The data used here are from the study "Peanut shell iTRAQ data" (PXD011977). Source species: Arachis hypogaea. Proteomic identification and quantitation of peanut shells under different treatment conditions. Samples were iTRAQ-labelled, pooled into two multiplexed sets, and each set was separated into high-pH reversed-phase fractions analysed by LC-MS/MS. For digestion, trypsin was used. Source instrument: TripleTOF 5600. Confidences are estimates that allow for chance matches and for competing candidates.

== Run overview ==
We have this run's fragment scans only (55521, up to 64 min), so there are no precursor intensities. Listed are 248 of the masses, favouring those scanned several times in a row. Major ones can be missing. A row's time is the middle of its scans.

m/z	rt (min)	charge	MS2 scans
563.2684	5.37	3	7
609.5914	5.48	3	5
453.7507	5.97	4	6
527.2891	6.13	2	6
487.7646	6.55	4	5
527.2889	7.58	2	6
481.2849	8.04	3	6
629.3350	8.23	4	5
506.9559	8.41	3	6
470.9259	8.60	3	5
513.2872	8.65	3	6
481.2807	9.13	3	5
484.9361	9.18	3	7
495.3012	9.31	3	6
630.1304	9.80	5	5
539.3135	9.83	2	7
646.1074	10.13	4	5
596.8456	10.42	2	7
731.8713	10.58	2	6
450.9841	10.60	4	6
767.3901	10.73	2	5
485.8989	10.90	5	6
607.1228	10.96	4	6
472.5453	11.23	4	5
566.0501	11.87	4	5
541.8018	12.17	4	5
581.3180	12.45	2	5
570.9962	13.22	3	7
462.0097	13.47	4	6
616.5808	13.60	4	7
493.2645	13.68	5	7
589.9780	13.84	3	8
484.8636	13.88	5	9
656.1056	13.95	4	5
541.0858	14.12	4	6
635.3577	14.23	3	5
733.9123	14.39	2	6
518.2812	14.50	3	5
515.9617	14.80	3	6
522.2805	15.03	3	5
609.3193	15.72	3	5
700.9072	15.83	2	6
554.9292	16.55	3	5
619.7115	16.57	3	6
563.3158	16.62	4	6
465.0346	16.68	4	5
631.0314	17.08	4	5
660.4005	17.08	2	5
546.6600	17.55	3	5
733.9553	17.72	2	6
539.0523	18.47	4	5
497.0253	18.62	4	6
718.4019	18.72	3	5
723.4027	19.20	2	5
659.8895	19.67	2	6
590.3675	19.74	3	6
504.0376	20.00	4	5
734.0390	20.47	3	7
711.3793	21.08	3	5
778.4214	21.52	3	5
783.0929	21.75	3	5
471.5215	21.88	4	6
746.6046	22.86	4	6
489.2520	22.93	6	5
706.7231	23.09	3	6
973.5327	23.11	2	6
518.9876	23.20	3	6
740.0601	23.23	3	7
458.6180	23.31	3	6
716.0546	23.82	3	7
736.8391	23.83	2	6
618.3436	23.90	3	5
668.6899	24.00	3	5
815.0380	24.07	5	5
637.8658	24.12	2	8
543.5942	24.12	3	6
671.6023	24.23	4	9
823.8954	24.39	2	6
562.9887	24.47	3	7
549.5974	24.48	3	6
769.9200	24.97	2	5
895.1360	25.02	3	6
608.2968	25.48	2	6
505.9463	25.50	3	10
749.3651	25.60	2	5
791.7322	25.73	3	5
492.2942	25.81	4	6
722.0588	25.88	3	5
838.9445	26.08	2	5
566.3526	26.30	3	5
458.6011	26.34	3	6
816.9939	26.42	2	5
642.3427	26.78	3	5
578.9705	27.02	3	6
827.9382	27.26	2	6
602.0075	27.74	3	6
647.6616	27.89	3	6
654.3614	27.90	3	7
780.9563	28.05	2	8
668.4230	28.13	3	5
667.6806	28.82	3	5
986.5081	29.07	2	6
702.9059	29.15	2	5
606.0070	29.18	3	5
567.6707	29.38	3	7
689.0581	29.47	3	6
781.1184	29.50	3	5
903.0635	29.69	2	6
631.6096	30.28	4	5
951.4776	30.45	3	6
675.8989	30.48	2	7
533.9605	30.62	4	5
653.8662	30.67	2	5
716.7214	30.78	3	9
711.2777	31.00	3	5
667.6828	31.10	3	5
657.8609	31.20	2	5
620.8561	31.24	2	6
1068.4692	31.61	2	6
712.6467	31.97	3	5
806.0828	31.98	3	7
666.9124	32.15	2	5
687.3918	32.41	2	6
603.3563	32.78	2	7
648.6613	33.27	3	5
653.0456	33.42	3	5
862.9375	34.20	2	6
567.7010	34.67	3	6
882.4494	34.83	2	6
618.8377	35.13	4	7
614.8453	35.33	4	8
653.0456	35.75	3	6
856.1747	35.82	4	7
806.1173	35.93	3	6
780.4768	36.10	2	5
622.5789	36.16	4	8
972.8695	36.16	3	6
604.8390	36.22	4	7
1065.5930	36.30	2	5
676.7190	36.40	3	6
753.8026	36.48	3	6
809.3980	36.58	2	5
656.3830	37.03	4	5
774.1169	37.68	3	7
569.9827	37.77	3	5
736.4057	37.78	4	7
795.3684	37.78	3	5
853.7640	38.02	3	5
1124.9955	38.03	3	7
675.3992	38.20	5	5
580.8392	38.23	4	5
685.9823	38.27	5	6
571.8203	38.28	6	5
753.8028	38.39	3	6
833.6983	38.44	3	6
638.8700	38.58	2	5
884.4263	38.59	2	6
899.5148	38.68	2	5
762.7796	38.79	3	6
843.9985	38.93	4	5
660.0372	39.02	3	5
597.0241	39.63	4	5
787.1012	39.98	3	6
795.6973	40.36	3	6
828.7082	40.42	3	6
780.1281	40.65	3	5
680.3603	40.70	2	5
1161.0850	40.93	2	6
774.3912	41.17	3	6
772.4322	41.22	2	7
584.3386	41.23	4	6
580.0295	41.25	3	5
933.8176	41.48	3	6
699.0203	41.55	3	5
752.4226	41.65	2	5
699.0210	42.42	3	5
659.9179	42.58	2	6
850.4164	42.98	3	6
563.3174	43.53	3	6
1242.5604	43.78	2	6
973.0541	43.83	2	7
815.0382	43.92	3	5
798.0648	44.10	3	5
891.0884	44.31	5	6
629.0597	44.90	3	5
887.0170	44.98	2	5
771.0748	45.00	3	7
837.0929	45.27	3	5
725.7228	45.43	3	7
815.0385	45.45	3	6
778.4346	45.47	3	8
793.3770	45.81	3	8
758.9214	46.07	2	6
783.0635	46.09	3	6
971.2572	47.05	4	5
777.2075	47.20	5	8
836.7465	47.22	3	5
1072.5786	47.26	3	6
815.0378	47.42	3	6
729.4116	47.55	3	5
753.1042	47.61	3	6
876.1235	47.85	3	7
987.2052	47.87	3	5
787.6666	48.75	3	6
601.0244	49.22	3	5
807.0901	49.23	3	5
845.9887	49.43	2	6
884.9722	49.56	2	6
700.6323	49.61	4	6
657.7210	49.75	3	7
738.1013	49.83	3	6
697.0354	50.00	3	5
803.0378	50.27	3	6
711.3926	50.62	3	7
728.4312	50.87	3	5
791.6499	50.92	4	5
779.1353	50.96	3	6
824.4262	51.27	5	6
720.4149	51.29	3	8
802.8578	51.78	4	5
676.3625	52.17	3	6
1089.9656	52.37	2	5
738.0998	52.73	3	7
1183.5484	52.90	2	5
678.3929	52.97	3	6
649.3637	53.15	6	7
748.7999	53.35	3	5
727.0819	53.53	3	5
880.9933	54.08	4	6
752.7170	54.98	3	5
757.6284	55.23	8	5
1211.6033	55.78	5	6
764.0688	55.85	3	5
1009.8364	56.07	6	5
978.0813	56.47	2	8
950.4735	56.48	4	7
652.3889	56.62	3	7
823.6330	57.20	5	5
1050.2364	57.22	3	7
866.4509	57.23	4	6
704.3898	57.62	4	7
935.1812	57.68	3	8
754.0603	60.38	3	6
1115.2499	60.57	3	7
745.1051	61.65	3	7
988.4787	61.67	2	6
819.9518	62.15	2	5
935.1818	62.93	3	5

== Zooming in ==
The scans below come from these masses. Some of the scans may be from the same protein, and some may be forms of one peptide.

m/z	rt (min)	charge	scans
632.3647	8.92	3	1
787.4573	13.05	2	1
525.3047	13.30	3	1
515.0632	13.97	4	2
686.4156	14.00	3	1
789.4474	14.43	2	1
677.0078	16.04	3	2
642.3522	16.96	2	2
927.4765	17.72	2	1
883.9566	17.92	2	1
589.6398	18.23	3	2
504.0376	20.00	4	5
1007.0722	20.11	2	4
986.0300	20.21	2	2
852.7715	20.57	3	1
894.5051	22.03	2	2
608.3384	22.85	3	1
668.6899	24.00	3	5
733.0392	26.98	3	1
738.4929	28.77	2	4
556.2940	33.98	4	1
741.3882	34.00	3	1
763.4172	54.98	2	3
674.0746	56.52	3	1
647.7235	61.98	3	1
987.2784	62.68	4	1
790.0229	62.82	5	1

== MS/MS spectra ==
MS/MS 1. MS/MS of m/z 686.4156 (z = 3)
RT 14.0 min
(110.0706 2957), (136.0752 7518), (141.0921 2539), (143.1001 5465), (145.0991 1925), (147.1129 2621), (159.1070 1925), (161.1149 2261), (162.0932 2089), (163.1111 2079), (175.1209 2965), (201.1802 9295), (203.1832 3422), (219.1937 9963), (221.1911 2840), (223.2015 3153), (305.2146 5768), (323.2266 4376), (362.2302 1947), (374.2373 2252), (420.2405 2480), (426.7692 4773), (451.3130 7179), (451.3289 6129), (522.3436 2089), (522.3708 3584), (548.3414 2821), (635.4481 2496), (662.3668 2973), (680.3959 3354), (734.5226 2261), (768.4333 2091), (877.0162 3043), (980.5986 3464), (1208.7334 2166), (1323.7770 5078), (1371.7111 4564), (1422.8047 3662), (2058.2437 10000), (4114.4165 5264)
Ions assigned: 451.3130 is y1 +K(+304.21), 635.4481 is y3 +IA, 426.7692 is b2 2+ +(+304.21)-K(+304.21)D, 980.5986 is b3 +Q, 1208.7334 is b5 +VE, 662.3668 is b6 2+ +D, 1422.8047 is b7 +V, 768.4333 is b8 2+ +I
ID: (+304.21)-K(+304.21)DQVEDVIAK(+304.21)
Assignment confidence: 0.98
Other contenders: n/a

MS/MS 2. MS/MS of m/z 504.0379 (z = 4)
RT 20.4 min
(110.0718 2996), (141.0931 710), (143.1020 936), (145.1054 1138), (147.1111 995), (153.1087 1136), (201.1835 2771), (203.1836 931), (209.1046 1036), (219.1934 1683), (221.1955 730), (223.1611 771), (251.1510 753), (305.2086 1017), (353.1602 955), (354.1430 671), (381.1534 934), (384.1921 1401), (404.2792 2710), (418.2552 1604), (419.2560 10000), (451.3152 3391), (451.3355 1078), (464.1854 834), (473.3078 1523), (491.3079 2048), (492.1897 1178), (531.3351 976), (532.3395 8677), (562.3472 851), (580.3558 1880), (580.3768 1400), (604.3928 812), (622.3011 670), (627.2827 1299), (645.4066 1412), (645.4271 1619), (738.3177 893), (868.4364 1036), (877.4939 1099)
Ions assigned: 451.3152 is y1 +K(+304.21), 580.3558 is y2 +E, 404.2792 is b1 +(+304.21)-V, 491.3079 is b2 +S, 604.3928 is b3 +L, 877.4939 is b6 +SGE, 562.3472 is y2-H2O, 305.2086 is tag ion
ID: (+304.21)-VSLSGEVDTGAIEK(+304.21)
Assignment confidence: 0.90
Other contenders: n/a

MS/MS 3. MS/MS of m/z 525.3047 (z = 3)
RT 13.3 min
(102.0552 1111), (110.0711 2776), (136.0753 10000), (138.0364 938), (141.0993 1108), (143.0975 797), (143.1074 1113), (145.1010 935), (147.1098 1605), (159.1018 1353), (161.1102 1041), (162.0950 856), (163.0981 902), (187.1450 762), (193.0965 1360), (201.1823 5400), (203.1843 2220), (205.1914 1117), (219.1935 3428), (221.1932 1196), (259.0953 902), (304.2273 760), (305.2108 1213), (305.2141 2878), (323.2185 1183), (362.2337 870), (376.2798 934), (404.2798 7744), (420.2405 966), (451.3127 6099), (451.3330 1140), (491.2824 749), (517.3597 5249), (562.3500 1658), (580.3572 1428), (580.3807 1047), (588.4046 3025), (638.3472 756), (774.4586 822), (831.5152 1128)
Ions assigned: 451.3127 is y1 +K(+304.21), 580.3572 is y2 +E, 404.2798 is b1 +(+304.21)-V, 517.3597 is b2 +L, 588.4046 is b3 +A, 774.4586 is b5 +EG, 562.3500 is y2-H2O, 376.2798 is a1, 102.0552 is Imm-E, 136.0753 is Imm-Y, 305.2108 is tag ion
ID: (+304.21)-VLAEGGYEK(+304.21)
Assignment confidence: 0.99
Other contenders: n/a

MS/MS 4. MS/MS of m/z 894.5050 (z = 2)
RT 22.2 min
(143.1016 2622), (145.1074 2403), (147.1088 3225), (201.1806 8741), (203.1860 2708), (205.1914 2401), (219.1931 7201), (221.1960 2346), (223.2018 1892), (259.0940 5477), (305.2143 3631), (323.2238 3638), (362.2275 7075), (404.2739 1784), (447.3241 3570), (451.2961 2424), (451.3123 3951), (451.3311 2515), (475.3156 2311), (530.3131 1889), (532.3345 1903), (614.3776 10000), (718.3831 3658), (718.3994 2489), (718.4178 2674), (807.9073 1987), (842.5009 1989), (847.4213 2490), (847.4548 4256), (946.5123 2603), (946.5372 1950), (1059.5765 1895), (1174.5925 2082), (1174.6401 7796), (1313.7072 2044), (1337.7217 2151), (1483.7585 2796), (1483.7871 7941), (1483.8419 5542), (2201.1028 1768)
Ions assigned: 451.3123 is y1 +K(+304.21), 614.3776 is y2 +Y, 842.5009 is y4 +LD, 1313.7072 is y9, 362.2275 is b1 +(+304.21)-G, 475.3156 is b2 +L, 532.3345 is b3 +G, 718.3994 is b5 +AD, 847.4548 is b6 +E, 946.5123 is b7 +V, 1059.5765 is b8 +L, 1174.6401 is b9 +D, 447.3241 is a2
ID: (+304.21)-GLGADEVLDYK(+304.21)
Assignment confidence: 0.99
Other contenders: n/a

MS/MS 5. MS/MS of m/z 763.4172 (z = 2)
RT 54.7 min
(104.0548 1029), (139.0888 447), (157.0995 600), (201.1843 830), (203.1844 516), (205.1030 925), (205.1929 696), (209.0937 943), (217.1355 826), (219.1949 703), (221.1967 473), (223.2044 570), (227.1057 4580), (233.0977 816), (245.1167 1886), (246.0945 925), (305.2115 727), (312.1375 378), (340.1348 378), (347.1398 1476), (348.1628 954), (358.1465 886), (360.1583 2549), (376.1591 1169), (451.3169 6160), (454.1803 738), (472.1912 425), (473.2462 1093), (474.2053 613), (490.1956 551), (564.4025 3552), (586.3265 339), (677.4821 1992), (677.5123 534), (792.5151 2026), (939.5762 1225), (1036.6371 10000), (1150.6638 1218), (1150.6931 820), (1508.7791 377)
Ions assigned: 451.3169 is y1 +K(+304.21), 564.4025 is y2 +L, 677.4821 is y3 +L, 792.5151 is y4 +D, 939.5762 is y5 +F, 1036.6371 is y6 +P, 1150.6638 is y7 +N, 245.1167 is b2 +(+42.01)-TT, 376.1591 is b3 +M, 490.1956 is b4 +N, 227.1057 is b2-H2O, 358.1465 is b3-H2O, 472.1912 is b4-H2O, 348.1628 is a3, 347.1398 is internal-TMN, 586.3265 is internal-PFDLL, 104.0548 is Imm-M, 305.2115 is tag ion
ID: (+42.01)-TTMNPFDLLK(+304.21)
Assignment confidence: 0.99
Other contenders: n/a

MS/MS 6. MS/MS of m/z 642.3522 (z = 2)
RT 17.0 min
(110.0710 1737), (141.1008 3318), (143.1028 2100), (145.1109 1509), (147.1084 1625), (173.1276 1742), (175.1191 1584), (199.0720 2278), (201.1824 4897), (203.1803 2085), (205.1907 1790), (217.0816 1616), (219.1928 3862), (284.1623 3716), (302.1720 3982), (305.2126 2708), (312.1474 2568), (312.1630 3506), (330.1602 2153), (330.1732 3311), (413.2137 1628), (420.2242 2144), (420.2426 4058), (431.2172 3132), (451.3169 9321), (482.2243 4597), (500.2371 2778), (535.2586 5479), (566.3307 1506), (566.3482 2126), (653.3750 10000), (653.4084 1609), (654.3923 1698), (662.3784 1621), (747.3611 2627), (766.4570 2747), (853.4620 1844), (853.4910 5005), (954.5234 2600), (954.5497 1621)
Ions assigned: 451.3169 is y1 +K(+304.21), 566.3482 is y2 +D, 653.3750 is y3 +S, 766.4570 is y4 +L, 853.4910 is y5 +S, 954.5497 is y6 +T, 217.0816 is b2 +(+42.01)-SS, 330.1602 is b3 +L, 431.2172 is b4 +T, 199.0720 is b2-H2O, 500.2371 is b5-H2O, 302.1720 is a3, 305.2126 is tag ion
ID: (+42.01)-SSLTSLSDK(+304.21)
Assignment confidence: 0.99
Other contenders: n/a

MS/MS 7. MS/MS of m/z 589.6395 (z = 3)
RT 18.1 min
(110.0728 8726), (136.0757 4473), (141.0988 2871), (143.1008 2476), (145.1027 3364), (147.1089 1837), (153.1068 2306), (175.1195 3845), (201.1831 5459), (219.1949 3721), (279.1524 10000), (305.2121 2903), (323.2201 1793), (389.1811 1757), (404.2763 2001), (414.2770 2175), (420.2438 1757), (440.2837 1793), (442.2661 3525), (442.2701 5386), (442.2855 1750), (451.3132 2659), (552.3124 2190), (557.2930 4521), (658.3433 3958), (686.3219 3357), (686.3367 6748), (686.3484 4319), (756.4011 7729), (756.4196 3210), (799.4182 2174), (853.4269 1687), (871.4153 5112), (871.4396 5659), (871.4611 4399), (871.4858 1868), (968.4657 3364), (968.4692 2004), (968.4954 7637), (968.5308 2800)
Ions assigned: 175.1195 is y1 +R, 552.3124 is y4 +YIT, 756.4011 is y6 +GF, 871.4396 is y7 +N(+0.98), 968.4954 is y8 +P, 442.2701 is b1 +(+304.21)-H, 557.2930 is b2 +D, 279.1524 is b2 2+, 686.3367 is b3 +E, 799.4182 is b4 +L, 853.4269 is y7-H2O, 414.2770 is a1, 658.3433 is a3, 110.0728 is Imm-H, 136.0757 is Imm-Y, 305.2121 is tag ion
ID: (+304.21)-HDELPN(+0.98)GFYITR
Assignment confidence: 0.90
Other contenders: n/a

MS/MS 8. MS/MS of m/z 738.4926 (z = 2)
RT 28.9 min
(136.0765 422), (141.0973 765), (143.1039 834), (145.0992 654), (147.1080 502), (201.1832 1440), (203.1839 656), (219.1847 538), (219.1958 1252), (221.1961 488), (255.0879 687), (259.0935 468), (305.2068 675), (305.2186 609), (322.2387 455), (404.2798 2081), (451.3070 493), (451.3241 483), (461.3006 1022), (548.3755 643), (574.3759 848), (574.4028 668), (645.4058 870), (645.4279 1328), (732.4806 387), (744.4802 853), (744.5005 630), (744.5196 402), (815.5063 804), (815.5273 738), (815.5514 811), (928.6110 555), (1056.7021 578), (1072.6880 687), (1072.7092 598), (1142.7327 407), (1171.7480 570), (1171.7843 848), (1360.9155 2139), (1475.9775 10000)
Ions assigned: 548.3755 is y2 +K(+304.21)P, 732.4806 is y4 +AL, 1072.7092 is y8, 404.2798 is b1 +(+304.21)-V, 461.3006 is b2 +G, 574.3759 is b3 +L, 645.4279 is b4 +A, 744.5005 is b5 +V, 815.5273 is b6 +A, 928.6110 is b7 +L, 1360.9155 is b8 +K(+304.21), 1475.9775 is precursor
ID: (+304.21)-VGLAVALK(+304.21)P
Assignment confidence: 0.99
Other contenders: n/a

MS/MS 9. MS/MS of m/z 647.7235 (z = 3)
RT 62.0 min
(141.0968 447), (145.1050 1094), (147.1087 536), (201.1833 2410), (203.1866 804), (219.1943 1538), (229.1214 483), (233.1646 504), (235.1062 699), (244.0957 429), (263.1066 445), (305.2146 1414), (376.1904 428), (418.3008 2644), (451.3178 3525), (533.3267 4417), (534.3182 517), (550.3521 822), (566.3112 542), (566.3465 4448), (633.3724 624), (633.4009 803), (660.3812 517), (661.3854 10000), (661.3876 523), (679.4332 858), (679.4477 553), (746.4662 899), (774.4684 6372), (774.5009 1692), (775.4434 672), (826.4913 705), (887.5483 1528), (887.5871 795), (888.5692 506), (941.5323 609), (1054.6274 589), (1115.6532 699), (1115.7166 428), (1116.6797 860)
Ions assigned: 451.3178 is y1 +K(+304.21), 566.3465 is y2 +D, 679.4332 is y3 +L, 826.4913 is y4 +F, 941.5323 is y5 +D, 1054.6274 is y6 +I, 418.3008 is b1 +(+304.21)-I, 533.3267 is b2 +N(+0.98), 661.3854 is b3 +Q, 774.4684 is b4 +L, 887.5483 is b5 +I, 1115.6532 is b7 +ID, 229.1214 is internal-ID, 244.0957 is internal-N(+0.98)Q, 376.1904 is internal-IDF, 305.2146 is tag ion
ID: (+304.21)-IN(+0.98)QLIIDFLDK(+304.21)
Assignment confidence: 0.99
Other contenders: n/a

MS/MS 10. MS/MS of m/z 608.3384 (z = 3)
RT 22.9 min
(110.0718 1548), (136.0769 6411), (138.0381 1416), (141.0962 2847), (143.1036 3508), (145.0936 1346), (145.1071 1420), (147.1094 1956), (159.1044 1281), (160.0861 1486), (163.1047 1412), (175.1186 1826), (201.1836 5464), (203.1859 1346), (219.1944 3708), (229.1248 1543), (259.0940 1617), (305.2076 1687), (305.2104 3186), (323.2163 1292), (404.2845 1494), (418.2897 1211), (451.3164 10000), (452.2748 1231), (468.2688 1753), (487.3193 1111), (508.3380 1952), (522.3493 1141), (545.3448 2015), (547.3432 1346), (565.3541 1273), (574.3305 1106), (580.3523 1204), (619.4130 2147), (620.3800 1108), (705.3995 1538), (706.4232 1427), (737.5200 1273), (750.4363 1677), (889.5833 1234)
Ions assigned: -
ID: no peptide assigned

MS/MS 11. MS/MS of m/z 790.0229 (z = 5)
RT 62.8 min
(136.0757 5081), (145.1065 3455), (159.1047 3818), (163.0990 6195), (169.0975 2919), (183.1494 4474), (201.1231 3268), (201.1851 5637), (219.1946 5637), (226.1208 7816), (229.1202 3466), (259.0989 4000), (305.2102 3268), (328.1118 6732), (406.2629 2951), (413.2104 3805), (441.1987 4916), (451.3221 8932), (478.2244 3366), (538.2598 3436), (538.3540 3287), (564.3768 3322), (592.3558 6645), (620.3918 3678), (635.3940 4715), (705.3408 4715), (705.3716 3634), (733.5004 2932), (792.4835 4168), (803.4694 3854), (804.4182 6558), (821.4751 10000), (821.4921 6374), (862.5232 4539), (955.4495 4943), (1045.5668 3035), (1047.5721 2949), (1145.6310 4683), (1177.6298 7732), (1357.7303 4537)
Ions assigned: 478.2244 is y4, 705.3408 is y6 +NL, 804.4182 is y7 +V, 1145.6310 is y10 +DLL, 592.3558 is b3 +(+304.21)-SSL, 821.4751 is b5 +TQ, 1177.6298 is b8 +PQM, 803.4694 is b5-H2O, 564.3768 is a3, 328.1118 is internal-PDD, 441.1987 is internal-LPDD, 305.2102 is tag ion
ID: (+304.21)-SSLTQPQMLVVSDLDDVFVPLPDDLLVNLSESR
Assignment confidence: 0.60
Other contenders: n/a

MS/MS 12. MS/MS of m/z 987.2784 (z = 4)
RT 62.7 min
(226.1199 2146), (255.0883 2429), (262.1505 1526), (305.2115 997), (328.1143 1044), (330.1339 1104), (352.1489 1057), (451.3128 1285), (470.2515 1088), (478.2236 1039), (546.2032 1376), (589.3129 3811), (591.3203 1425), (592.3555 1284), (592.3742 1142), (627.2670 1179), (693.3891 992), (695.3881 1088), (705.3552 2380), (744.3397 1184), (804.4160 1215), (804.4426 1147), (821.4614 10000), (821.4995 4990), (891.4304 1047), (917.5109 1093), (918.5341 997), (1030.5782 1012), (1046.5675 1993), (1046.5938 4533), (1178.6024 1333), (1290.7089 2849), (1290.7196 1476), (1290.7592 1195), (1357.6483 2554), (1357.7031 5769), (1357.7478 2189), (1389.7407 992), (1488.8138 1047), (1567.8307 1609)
Ions assigned: 262.1505 is y2 +SR, 478.2236 is y4 +SE, 591.3203 is y5 +L, 705.3552 is y6 +N, 804.4160 is y7 +V, 917.5109 is y8 +L, 1030.5782 is y9 +L, 1357.7031 is y12 +PDD, 1567.8307 is y14 +PL, 592.3555 is b3 +(+304.21)-SSL, 821.4614 is b5 +TQ, 918.5341 is b6 +P, 1046.5675 is b7 +Q, 1290.7089 is b9 +ML, 1488.8138 is b11 +VV, 804.4426 is b5-NH3, 226.1199 is internal-QP, 328.1143 is internal-PDD, 305.2115 is tag ion
ID: (+304.21)-SSLTQPQMLVVSDLDDVFVPLPDDLLVNLSESR
Assignment confidence: 0.90
Other contenders: n/a

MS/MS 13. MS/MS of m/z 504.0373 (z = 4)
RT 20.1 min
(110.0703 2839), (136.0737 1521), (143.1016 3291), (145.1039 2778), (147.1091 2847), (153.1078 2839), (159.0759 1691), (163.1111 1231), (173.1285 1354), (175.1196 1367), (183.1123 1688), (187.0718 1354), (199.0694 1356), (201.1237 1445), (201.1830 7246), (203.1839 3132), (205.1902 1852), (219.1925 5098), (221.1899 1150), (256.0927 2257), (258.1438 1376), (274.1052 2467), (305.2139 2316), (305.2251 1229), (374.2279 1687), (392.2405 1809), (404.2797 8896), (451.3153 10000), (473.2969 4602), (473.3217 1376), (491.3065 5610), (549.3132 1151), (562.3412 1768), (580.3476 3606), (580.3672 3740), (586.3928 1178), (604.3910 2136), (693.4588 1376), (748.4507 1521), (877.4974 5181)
The same precursor as scan 2 and at about the same time. Recurring here: scan 2's b1, b2, b3, b6, y1 and y2.
Ions assigned: 451.3153 is y1 +K(+304.21), 580.3672 is y2 +E, 404.2797 is b1 +(+304.21)-V, 491.3065 is b2 +S, 604.3910 is b3 +L, 748.4507 is b5 +SG, 877.4974 is b6 +E, 562.3412 is y2-H2O, 374.2279 is y4-NH3 2+, 473.2969 is b2-H2O, 586.3928 is b3-H2O, 159.0759 is internal-TG, 173.1285 is internal-SL-CO, 183.1123 is internal-SL-H2O, 187.0718 is internal-GE, 201.1237 is internal-SL, 258.1438 is internal-LSG, 305.2139 is tag ion
ID: (+304.21)-VSLSGEVDTGAIEK(+304.21)
Assignment confidence: 0.99
Other contenders: n/a

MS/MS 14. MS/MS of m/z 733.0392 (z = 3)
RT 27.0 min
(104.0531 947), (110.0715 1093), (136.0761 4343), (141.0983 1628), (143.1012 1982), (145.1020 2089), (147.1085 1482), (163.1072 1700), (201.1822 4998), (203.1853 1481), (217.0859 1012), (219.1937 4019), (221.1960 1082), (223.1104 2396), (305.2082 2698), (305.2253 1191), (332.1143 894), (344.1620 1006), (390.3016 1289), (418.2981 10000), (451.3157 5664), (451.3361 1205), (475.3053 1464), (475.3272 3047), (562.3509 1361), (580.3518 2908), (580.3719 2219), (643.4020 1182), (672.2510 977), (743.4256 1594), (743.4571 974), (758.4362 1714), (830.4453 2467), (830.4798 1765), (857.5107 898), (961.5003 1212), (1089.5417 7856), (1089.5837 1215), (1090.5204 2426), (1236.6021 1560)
Ions assigned: 451.3157 is y1 +K(+304.21), 580.3518 is y2 +E, 743.4256 is y3 +Y, 830.4453 is y4 +S, 961.5003 is y5 +M, 418.2981 is b1 +(+304.21)-I, 475.3272 is b2 +G, 643.4020 is b4 +PA, 758.4362 is b5 +D, 1089.5417 is b8 +TDD, 1236.6021 is b9 +F, 562.3509 is y2-H2O, 390.3016 is a1, 104.0531 is Imm-M, 136.0761 is Imm-Y
ID: (+304.21)-IGPADTDDFMSYEK(+304.21)
Assignment confidence: 0.99
Other contenders: n/a

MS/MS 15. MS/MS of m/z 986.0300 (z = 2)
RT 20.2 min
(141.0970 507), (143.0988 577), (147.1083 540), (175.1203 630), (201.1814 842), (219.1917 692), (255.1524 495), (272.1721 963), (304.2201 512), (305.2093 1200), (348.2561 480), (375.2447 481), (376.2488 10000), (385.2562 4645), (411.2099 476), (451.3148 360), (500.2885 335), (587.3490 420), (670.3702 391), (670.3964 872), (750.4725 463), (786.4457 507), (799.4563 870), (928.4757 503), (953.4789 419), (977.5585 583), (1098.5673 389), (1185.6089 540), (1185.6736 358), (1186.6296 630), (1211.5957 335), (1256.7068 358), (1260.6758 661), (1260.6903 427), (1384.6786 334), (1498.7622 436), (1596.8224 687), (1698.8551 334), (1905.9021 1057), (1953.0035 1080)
Ions assigned: 175.1203 is y1 +R, 272.1721 is y2 +P, 385.2562 is y3 +L, 500.2885 is y4 +D, 670.3964 is y6 +GI, 928.4757 is y8 +EE, 1098.5673 is y10 +LG, 1185.6089 is y11 +S, 1498.7622 is y14 +NQA, 376.2488 is b1 +(+304.21)-A, 587.3490 is b3 +PN, 786.4457 is b5 +QA, 348.2561 is a1
ID: (+304.21)-APNQASLGEEGIDLPR
Assignment confidence: 0.99
Other contenders: n/a

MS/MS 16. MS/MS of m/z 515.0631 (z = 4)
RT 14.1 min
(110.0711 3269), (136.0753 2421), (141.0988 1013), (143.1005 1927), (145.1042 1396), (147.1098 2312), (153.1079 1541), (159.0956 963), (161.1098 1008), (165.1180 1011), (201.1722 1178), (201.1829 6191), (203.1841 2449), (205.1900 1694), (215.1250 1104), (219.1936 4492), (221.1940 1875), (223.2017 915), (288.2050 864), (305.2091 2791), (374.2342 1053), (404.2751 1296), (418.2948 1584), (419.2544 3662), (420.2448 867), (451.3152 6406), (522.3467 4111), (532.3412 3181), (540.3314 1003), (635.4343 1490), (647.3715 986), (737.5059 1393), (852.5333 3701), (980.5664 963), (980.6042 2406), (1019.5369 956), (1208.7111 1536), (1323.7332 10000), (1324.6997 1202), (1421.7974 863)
Same neutral mass as scan 1, in a different charge state and at about the same time. The peaks in common include scan 1's b3, b5, y1 and y3.
Ions assigned: 451.3152 is y1 +K(+304.21), 522.3467 is y2 +A, 635.4343 is y3 +I, 737.5059 is b1 +(+304.21)-K(+304.21), 852.5333 is b2 +D, 980.6042 is b3 +Q, 540.3314 is b4 2+ +V, 1208.7111 is b5 +E, 1323.7332 is b6 +D, 305.2091 is tag ion
ID: (+304.21)-K(+304.21)DQVEDVIAK(+304.21)
Assignment confidence: 0.99
Other contenders: n/a

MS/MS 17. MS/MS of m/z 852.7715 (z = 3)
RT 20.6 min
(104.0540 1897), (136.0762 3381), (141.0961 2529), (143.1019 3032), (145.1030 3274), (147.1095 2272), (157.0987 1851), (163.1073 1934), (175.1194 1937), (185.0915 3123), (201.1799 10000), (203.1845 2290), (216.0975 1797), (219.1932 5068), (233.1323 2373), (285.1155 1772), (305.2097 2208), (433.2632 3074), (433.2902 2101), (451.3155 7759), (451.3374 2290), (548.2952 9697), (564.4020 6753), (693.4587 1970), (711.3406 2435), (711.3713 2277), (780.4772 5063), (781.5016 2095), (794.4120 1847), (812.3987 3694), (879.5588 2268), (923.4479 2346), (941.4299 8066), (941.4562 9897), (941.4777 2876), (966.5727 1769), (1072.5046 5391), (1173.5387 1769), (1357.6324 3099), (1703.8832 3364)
Ions assigned: 451.3155 is y1 +K(+304.21), 564.4020 is y2 +L, 693.4587 is y3 +E, 780.4772 is y4 +S, 879.5588 is y5 +V, 966.5727 is y6 +S, 433.2632 is b1 +(+304.21)-Q, 548.2952 is b2 +D, 711.3713 is b3 +Y, 812.3987 is b4 +T, 941.4562 is b5 +E, 1072.5046 is b6 +M, 1173.5387 is b7 +T, 794.4120 is b4-H2O, 923.4479 is b5-H2O, 1357.6324 is b9-H2O, 216.0975 is internal-SQ, 104.0540 is Imm-M, 136.0762 is Imm-Y, 305.2097 is tag ion
ID: (+304.21)-QDYTEMTTTSQSVSELK(+304.21)
Assignment confidence: 0.99
Other contenders: n/a

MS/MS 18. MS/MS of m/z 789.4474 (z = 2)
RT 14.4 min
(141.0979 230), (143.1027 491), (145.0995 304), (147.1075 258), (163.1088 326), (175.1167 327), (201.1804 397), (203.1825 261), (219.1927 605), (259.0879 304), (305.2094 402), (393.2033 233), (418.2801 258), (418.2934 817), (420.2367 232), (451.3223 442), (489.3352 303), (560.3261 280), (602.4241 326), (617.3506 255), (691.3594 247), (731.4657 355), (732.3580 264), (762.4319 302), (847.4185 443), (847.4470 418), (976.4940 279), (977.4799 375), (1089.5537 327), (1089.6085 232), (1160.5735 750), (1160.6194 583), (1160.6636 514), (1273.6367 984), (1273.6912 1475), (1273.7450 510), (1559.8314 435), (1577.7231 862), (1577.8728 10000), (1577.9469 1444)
Ions assigned: 175.1167 is y1 +R, 560.3261 is y5, 847.4185 is y8 +GTE, 1089.5537 is y10 +LE, 1160.5735 is y11 +A, 418.2934 is b1 +(+304.21)-L, 489.3352 is b2 +A, 602.4241 is b3 +L, 731.4657 is b4 +E, 1577.8728 is precursor
ID: (+304.21)-LALEGTESQVAR
Assignment confidence: 0.90
Other contenders: n/a

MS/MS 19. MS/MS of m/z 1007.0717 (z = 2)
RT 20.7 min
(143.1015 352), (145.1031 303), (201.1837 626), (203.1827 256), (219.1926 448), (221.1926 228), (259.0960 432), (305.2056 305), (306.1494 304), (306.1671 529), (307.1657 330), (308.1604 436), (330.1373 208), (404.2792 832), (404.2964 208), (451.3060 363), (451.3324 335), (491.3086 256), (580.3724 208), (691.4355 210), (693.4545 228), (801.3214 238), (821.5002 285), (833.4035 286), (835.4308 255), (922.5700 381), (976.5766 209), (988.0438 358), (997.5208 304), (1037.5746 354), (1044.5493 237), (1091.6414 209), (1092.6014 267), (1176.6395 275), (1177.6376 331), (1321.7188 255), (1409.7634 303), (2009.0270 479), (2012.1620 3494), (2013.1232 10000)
Ions assigned: 693.4545 is y3 +IEK(+304.21), 821.5002 is y5 +GA, 1037.5746 is y7 +DT, 1409.7634 is y11, 404.2792 is b1 +(+304.21)-V, 491.3086 is b2 +S, 691.4355 is b4 +LS, 976.5766 is b7 +GEV
ID: (+304.21)-VSLSGEVDTGAIEK(+304.21)
Assignment confidence: 0.90
Other contenders: n/a

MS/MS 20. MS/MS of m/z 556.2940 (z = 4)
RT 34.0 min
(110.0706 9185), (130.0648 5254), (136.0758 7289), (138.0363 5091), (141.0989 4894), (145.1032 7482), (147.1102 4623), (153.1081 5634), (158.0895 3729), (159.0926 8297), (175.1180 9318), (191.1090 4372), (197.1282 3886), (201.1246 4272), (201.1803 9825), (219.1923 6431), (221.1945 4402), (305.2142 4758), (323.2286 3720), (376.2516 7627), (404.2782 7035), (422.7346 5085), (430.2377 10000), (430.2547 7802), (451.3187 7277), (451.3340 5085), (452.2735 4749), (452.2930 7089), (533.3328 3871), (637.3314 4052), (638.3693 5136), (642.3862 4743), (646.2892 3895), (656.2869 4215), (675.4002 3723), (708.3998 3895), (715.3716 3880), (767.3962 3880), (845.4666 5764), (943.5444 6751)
Ions assigned: 175.1180 is y1 +R, 404.2782 is b1 +(+304.21)-V, 642.3862 is b3 +HT, 422.7346 is b5 2+ +MA, 158.0895 is y1-NH3, 110.0706 is Imm-H, 136.0758 is Imm-Y, 305.2142 is tag ion
ID: (+304.21)-VHTMAVPVVTDLGEMYR
Assignment confidence: 0.90
Other contenders: n/a

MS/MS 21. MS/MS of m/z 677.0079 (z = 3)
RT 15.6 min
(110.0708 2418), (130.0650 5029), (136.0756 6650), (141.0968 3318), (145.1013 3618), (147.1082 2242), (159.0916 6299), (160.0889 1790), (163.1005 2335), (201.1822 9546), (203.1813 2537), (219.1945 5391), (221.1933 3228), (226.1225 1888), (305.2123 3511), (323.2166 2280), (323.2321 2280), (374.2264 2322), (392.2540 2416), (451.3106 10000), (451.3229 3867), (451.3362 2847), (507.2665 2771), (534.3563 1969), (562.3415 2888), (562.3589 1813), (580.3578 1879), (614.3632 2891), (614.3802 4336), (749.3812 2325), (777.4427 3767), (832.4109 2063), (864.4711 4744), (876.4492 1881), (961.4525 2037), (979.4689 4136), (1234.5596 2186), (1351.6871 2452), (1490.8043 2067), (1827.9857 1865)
Ions assigned: 451.3229 is y1 +K(+304.21), 614.3802 is y2 +Y, 777.4427 is y3 +Y, 864.4711 is y4 +S, 507.2665 is b2 +(+304.21)-SD, 749.3812 is b4 +NQ, 979.4689 is b6 +TE, 832.4109 is b5-H2O, 961.4525 is b6-H2O, 1234.5596 is b8-H2O, 136.0756 is Imm-Y, 159.0916 is Imm-W, 305.2123 is tag ion
ID: (+304.21)-SDNQTEWSYYK(+304.21)
Assignment confidence: 0.99
Other contenders: n/a

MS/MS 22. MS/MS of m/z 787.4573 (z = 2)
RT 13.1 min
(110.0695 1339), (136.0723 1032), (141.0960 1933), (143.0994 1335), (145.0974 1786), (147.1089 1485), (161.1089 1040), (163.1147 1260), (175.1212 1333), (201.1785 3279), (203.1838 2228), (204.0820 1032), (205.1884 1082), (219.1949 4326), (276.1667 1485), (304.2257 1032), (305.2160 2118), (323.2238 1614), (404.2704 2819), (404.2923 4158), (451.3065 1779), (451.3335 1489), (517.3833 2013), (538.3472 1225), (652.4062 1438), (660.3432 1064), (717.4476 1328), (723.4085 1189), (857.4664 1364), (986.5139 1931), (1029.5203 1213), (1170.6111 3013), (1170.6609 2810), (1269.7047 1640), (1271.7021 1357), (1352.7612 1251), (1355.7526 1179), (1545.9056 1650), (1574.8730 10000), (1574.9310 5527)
Ions assigned: 857.4664 is y5, 986.5139 is y6 +E, 1170.6111 is y8 +LA, 717.4476 is b4
ID: (+304.21)-VLAEGGYEK(+304.21)
Assignment confidence: 0.90
Other contenders: n/a

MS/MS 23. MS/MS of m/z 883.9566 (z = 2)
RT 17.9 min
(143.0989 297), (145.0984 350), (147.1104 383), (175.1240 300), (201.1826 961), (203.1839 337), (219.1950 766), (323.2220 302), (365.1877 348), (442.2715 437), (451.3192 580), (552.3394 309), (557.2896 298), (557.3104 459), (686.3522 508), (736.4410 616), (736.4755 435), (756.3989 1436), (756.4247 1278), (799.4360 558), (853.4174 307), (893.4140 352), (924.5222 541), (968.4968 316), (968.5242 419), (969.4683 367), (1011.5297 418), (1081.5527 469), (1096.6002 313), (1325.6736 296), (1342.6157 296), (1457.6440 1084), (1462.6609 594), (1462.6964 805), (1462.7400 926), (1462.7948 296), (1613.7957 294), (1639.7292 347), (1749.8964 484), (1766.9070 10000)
Same neutral mass as scan 7, in a different charge state and at about the same time. Recurring here: scan 7's b1, b2, b3, b4, y6 and y8.
Ions assigned: 756.3989 is y6, 968.4968 is y8 +PN(+0.98), 1081.5527 is y9 +L, 442.2715 is b1 +(+304.21)-H, 557.2896 is b2 +D, 686.3522 is b3 +E, 799.4360 is b4 +L, 853.4174 is y7-H2O, 1766.9070 is precursor
ID: (+304.21)-HDELPN(+0.98)GFYITR
Assignment confidence: 0.70
Other contenders: n/a

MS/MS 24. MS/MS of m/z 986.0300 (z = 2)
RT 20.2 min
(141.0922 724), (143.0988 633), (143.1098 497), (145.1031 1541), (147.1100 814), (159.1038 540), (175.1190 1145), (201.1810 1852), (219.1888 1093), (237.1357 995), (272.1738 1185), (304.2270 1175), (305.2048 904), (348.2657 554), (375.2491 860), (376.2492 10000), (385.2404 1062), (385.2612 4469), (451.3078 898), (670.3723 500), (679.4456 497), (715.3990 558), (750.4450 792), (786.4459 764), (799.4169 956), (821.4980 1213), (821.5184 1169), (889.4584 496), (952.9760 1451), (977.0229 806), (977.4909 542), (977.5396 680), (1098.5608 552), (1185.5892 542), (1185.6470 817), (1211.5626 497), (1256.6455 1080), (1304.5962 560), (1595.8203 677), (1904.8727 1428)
Same precursor as scan 15 and at about the same time. The peaks in common include scan 15's b1, b5, y1, y2, y3, y10 and y11.
Ions assigned: 175.1190 is y1 +R, 272.1738 is y2 +P, 385.2612 is y3 +L, 799.4169 is y7, 1098.5608 is y10 +LGE, 1185.5892 is y11 +S, 1256.6455 is y12 +A, 1595.8203 is y15 +PNQ, 376.2492 is b1 +(+304.21)-A, 715.3990 is b4 +PNQ, 786.4459 is b5 +A, 977.0229 is precursor-H2O 2+
ID: (+304.21)-APNQASLGEEGIDLPR
Assignment confidence: 0.99
Other contenders: n/a

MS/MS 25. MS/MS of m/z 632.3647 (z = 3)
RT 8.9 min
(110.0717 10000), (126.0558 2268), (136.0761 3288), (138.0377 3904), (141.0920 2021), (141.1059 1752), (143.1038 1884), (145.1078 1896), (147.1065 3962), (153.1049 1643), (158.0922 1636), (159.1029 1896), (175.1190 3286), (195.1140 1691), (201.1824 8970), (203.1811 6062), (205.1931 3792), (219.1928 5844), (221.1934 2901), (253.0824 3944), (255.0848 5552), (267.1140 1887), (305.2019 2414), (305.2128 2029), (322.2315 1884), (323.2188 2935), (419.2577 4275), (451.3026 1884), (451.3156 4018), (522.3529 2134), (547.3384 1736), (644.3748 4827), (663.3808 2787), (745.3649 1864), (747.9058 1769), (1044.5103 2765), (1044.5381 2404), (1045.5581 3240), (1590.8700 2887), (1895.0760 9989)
Ions assigned: 175.1190 is y1 +R, 644.3748 is y5, 1044.5381 is y9, 419.2577 is b1 +(+304.21)-N, 747.9058 is b8 2+, 158.0922 is y1-NH3, 1590.8700 is b9-NH3, 1895.0760 is precursor, 305.2128 is tag ion
ID: (+304.21)-NK(+304.21)PTSDENLLR
Assignment confidence: 0.99
Other contenders: n/a

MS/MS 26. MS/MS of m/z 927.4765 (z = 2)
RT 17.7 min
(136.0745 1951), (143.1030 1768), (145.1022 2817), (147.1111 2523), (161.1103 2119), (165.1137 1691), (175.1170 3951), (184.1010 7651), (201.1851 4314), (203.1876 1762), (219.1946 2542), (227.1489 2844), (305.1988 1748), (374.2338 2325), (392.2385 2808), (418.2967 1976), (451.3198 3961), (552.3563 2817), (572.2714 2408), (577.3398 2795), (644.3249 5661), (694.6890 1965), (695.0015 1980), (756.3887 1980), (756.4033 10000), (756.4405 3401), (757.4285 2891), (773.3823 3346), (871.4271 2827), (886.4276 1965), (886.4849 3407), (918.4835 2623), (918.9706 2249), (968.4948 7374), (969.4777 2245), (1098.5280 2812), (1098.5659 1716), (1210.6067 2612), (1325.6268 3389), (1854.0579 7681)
Relative to scan 7, the neutral mass is about 87.04 Da heavier. Recurring here: that scan's y1, y6, y7 and y8. Moved by the same mass: that scan's b2 to 644.3249 (b3 here), b3 to 773.3823 (b4 here).
Ions assigned: 175.1170 is y1 +R, 756.4033 is y6, 871.4271 is y7 +N(+0.98), 968.4948 is y8 +P, 1210.6067 is y10 +EL, 1325.6268 is y11 +D, 392.2385 is b1 +(+304.21)-S, 644.3249 is b3 +HD, 773.3823 is b4 +E, 1098.5280 is b7 +LPN(+0.98), 918.9706 is precursor-NH3 2+, 136.0745 is Imm-Y
ID: (+304.21)-SHDELPN(+0.98)GFYITR
Assignment confidence: 0.99
Other contenders: n/a

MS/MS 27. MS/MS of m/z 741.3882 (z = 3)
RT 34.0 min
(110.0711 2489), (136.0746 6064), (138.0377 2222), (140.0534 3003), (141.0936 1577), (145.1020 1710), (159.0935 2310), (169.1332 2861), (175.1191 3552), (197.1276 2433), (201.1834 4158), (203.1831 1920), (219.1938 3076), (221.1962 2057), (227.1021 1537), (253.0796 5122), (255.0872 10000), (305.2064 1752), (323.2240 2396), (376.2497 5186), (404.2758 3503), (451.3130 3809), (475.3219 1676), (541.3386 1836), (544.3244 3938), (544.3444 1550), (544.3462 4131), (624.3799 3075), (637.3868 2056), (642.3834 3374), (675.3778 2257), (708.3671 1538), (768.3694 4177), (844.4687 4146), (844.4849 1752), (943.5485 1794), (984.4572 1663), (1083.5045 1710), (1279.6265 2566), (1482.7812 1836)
Same neutral mass as scan 20, at another charge and at about the same time. The peaks in common include scan 20's b1, b3 and y1.
Ions assigned: 175.1191 is y1 +R, 768.3694 is y6, 984.4572 is y8 +TD, 1083.5045 is y9 +V, 1279.6265 is y11 +PV, 404.2758 is b1 +(+304.21)-V, 541.3386 is b2 +H, 642.3834 is b3 +T, 844.4687 is b5 +MA, 943.5485 is b6 +V, 624.3799 is b3-H2O, 110.0711 is Imm-H, 136.0746 is Imm-Y
ID: (+304.21)-VHTMAVPVVTDLGEMYR
Assignment confidence: 0.99
Other contenders: n/a

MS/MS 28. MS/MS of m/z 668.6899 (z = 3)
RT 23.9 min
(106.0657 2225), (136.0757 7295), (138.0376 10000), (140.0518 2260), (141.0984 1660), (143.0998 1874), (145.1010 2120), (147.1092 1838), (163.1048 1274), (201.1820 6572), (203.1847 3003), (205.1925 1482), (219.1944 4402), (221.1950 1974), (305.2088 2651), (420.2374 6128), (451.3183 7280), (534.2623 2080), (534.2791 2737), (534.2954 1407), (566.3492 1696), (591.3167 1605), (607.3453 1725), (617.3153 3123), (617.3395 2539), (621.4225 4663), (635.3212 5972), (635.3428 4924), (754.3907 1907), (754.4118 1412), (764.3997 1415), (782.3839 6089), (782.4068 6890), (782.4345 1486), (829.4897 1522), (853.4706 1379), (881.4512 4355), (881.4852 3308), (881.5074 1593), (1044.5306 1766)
Ions assigned: -
ID: unassigned

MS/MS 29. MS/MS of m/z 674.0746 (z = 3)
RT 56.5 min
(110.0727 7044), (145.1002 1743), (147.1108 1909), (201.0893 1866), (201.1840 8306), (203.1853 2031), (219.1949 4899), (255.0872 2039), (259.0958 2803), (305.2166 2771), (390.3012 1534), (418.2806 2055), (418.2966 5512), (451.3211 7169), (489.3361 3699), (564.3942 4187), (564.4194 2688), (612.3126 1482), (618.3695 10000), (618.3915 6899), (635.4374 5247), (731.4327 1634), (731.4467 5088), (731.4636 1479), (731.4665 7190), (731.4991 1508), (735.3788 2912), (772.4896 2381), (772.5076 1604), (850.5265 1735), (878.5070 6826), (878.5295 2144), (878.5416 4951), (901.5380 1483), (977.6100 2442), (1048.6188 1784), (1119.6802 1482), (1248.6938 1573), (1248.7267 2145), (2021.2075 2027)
Ions assigned: 451.3211 is y1 +K(+304.21), 564.3942 is y2 +L, 635.4374 is y3 +A, 772.4896 is y4 +H, 901.5380 is y5 +E, 418.2966 is b1 +(+304.21)-L, 489.3361 is b2 +A, 618.3695 is b3 +E, 731.4636 is b4 +I, 878.5295 is b5 +F, 977.6100 is b6 +V, 1048.6188 is b7 +A, 1119.6802 is b8 +A, 1248.7267 is b9 +E, 390.3012 is a1, 110.0727 is Imm-H
ID: (+304.21)-LAEIFVAAEHALK(+304.21)
Assignment confidence: 0.99
Other contenders: n/a

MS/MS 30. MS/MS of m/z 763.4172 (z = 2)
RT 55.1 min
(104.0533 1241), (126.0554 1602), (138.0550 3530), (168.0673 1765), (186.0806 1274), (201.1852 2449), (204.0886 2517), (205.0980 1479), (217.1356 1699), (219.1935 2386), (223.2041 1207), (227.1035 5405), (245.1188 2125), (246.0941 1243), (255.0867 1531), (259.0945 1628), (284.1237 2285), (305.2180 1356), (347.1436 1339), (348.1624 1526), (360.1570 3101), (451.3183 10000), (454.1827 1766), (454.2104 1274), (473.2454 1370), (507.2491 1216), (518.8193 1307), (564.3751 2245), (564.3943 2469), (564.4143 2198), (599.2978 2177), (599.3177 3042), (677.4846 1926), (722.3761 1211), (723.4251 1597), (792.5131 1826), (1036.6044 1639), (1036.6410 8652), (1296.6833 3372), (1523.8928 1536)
Same precursor as scan 5 and at about the same time. Shared peaks include scan 5's y1, y3, y4 and y6.
Ions assigned: 451.3183 is y1 +K(+304.21), 677.4846 is y3 +LL, 792.5131 is y4 +D, 1036.6410 is y6 +PF, 518.8193 is y6 2+, 227.1035 is b2-H2O, 348.1624 is a3, 360.1570 is internal-PFD, 104.0533 is Imm-M
ID: (+42.01)-TTMNPFDLLK(+304.21)
Assignment confidence: 0.99
Other contenders: n/a

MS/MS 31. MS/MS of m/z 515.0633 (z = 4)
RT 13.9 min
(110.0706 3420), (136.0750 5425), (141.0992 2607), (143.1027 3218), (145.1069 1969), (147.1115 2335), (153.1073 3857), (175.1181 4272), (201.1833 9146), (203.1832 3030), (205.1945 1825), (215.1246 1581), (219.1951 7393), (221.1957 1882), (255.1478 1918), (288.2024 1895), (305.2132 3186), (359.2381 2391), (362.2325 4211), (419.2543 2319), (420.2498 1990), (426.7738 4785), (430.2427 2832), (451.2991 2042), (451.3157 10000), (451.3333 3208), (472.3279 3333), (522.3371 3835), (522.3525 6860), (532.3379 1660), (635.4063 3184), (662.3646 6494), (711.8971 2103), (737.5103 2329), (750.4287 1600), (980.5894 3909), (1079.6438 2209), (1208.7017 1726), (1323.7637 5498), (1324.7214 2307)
Same precursor as scan 16 and at about the same time. Recurring here: scan 16's b1, b3, b5, y1 and y2.
Ions assigned: 451.3157 is y1 +K(+304.21), 522.3525 is y2 +A, 737.5103 is b1 +(+304.21)-K(+304.21), 426.7738 is b2 2+ +D, 980.5894 is b3 +Q, 1079.6438 is b4 +V, 1208.7017 is b5 +E, 662.3646 is b6 2+ +D, 711.8971 is b7 2+ +V, 359.2381 is y4-NH3 2+, 305.2132 is tag ion
ID: (+304.21)-K(+304.21)DQVEDVIAK(+304.21)
Assignment confidence: 0.99
Other contenders: n/a

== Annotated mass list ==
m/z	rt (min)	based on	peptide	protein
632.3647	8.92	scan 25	(+304.21)-NK(+304.21)PTSDENLLR	Mitochondrial glycoprotein (A0A444YD64)
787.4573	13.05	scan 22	(+304.21)-VLAEGGYEK(+304.21)	GRAM domain-containing protein (A0A444WW66)
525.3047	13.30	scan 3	(+304.21)-VLAEGGYEK(+304.21)	GRAM domain-containing protein (A0A444WW66)
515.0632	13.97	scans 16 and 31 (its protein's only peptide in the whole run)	(+304.21)-K(+304.21)DQVEDVIAK(+304.21)	Nitrogen regulatory protein P-II (A0A444YIU5) (rests on one peptide)
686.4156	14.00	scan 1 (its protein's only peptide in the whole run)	(+304.21)-K(+304.21)DQVEDVIAK(+304.21)	Nitrogen regulatory protein P-II (A0A444YIU5) (rests on one peptide)
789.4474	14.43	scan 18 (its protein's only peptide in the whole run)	(+304.21)-LALEGTESQVAR	DNA-directed RNA polymerase I subunit rpa49 (A0A445DHH3) (rests on one peptide)
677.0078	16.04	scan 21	(+304.21)-SDNQTEWSYYK(+304.21)	GRAM domain-containing protein (A0A444WW66)
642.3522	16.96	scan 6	(+42.01)-SSLTSLSDK(+304.21)	Enoyl reductase (ER) domain-containing protein (A0A445A6F4)
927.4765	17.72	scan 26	(+304.21)-SHDELPN(+0.98)GFYITR	a variant or close relative of AB hydrolase-1 domain-containing protein (A0A445A5E1)
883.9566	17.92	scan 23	(+304.21)-HDELPN(+0.98)GFYITR (uncertain)	AB hydrolase-1 domain-containing protein (A0A445A5E1), if the peptide is right
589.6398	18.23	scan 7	(+304.21)-HDELPN(+0.98)GFYITR	AB hydrolase-1 domain-containing protein (A0A445A5E1)
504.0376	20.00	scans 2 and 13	(+304.21)-VSLSGEVDTGAIEK(+304.21)	Mitochondrial outer membrane protein porin (A0A445DP69)
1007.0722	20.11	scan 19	(+304.21)-VSLSGEVDTGAIEK(+304.21)	Mitochondrial outer membrane protein porin (A0A445DP69)
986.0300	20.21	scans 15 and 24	(+304.21)-APNQASLGEEGIDLPR	Protein kinase domain-containing protein (A0A444WXM3)
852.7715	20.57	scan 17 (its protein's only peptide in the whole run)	(+304.21)-QDYTEMTTTSQSVSELK(+304.21)	Vacuolar protein-sorting-associated protein (A0A444XSD3) (rests on one peptide)
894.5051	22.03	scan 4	(+304.21)-GLGADEVLDYK(+304.21)	Enoyl reductase (ER) domain-containing protein (A0A445A6F4)
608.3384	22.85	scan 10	no label	-
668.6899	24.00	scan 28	no label	-
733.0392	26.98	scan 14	(+304.21)-IGPADTDDFMSYEK(+304.21)	Purple acid phosphatase (A0A445BYH7)
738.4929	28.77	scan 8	(+304.21)-VGLAVALK(+304.21)P	Mitochondrial outer membrane protein porin (A0A445DP69)
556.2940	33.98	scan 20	(+304.21)-VHTMAVPVVTDLGEMYR	Protein transport protein Sec24-like (A0A444YJC7)
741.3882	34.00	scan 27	(+304.21)-VHTMAVPVVTDLGEMYR	Protein transport protein Sec24-like (A0A444YJC7)
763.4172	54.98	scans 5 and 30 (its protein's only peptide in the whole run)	(+42.01)-TTMNPFDLLK(+304.21)	Hyaluronan/mRNA-binding protein domain-containing protein (A0A445DC77) (rests on one peptide)
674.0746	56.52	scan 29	(+304.21)-LAEIFVAAEHALK(+304.21)	Purple acid phosphatase (A0A445BYH7)
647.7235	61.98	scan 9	(+304.21)-IN(+0.98)QLIIDFLDK(+304.21)	AB hydrolase-1 domain-containing protein (A0A445A5E1)
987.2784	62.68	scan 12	(+304.21)-SSLTQPQMLVVSDLDDVFVPLPDDLLVNLSESR	Protein transport protein Sec24-like (A0A444YJC7)
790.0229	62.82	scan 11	(+304.21)-SSLTQPQMLVVSDLDDVFVPLPDDLLVNLSESR (uncertain)	Protein transport protein Sec24-like (A0A444YJC7), if the peptide is right

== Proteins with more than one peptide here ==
- Scans 2, 8, 13 and 19: 2 peptides of Mitochondrial outer membrane protein porin (Ahy_A03g010952, A0A445DP69). These scans cover residues 310-323 and 327-335 of its 335 residues.
- Scans 3, 21 and 22: 2 peptides of GRAM domain-containing protein (Ahy_Scaffold1g107519, A0A444WW66). These scans cover residues 397-405 and 457-467 of its 564 residues.
- Scans 4 and 6: 2 peptides of Enoyl reductase (ER) domain-containing protein (Ahy_B03g067317, A0A445A6F4). These scans cover residues 2-10 and 207-217 of its 339 residues.
- Scans 7, 9 and 26: 3 peptides of AB hydrolase-1 domain-containing protein (Ahy_B03g066876, A0A445A5E1) or of its close relatives. Scan 23 may belong here too.
- Scans 12, 20 and 27: 2 peptides of Protein transport protein Sec24-like (Ahy_B06g080897, A0A444YJC7). These scans cover residues 481-513 and 740-756 of its 1011 residues. Scan 11 may belong here too.
- Scans 14 and 29: 2 peptides of Purple acid phosphatase (Ahy_A08g040208, A0A445BYH7). These scans cover residues 1140-1152 and 1404-1417 of its 1864 residues.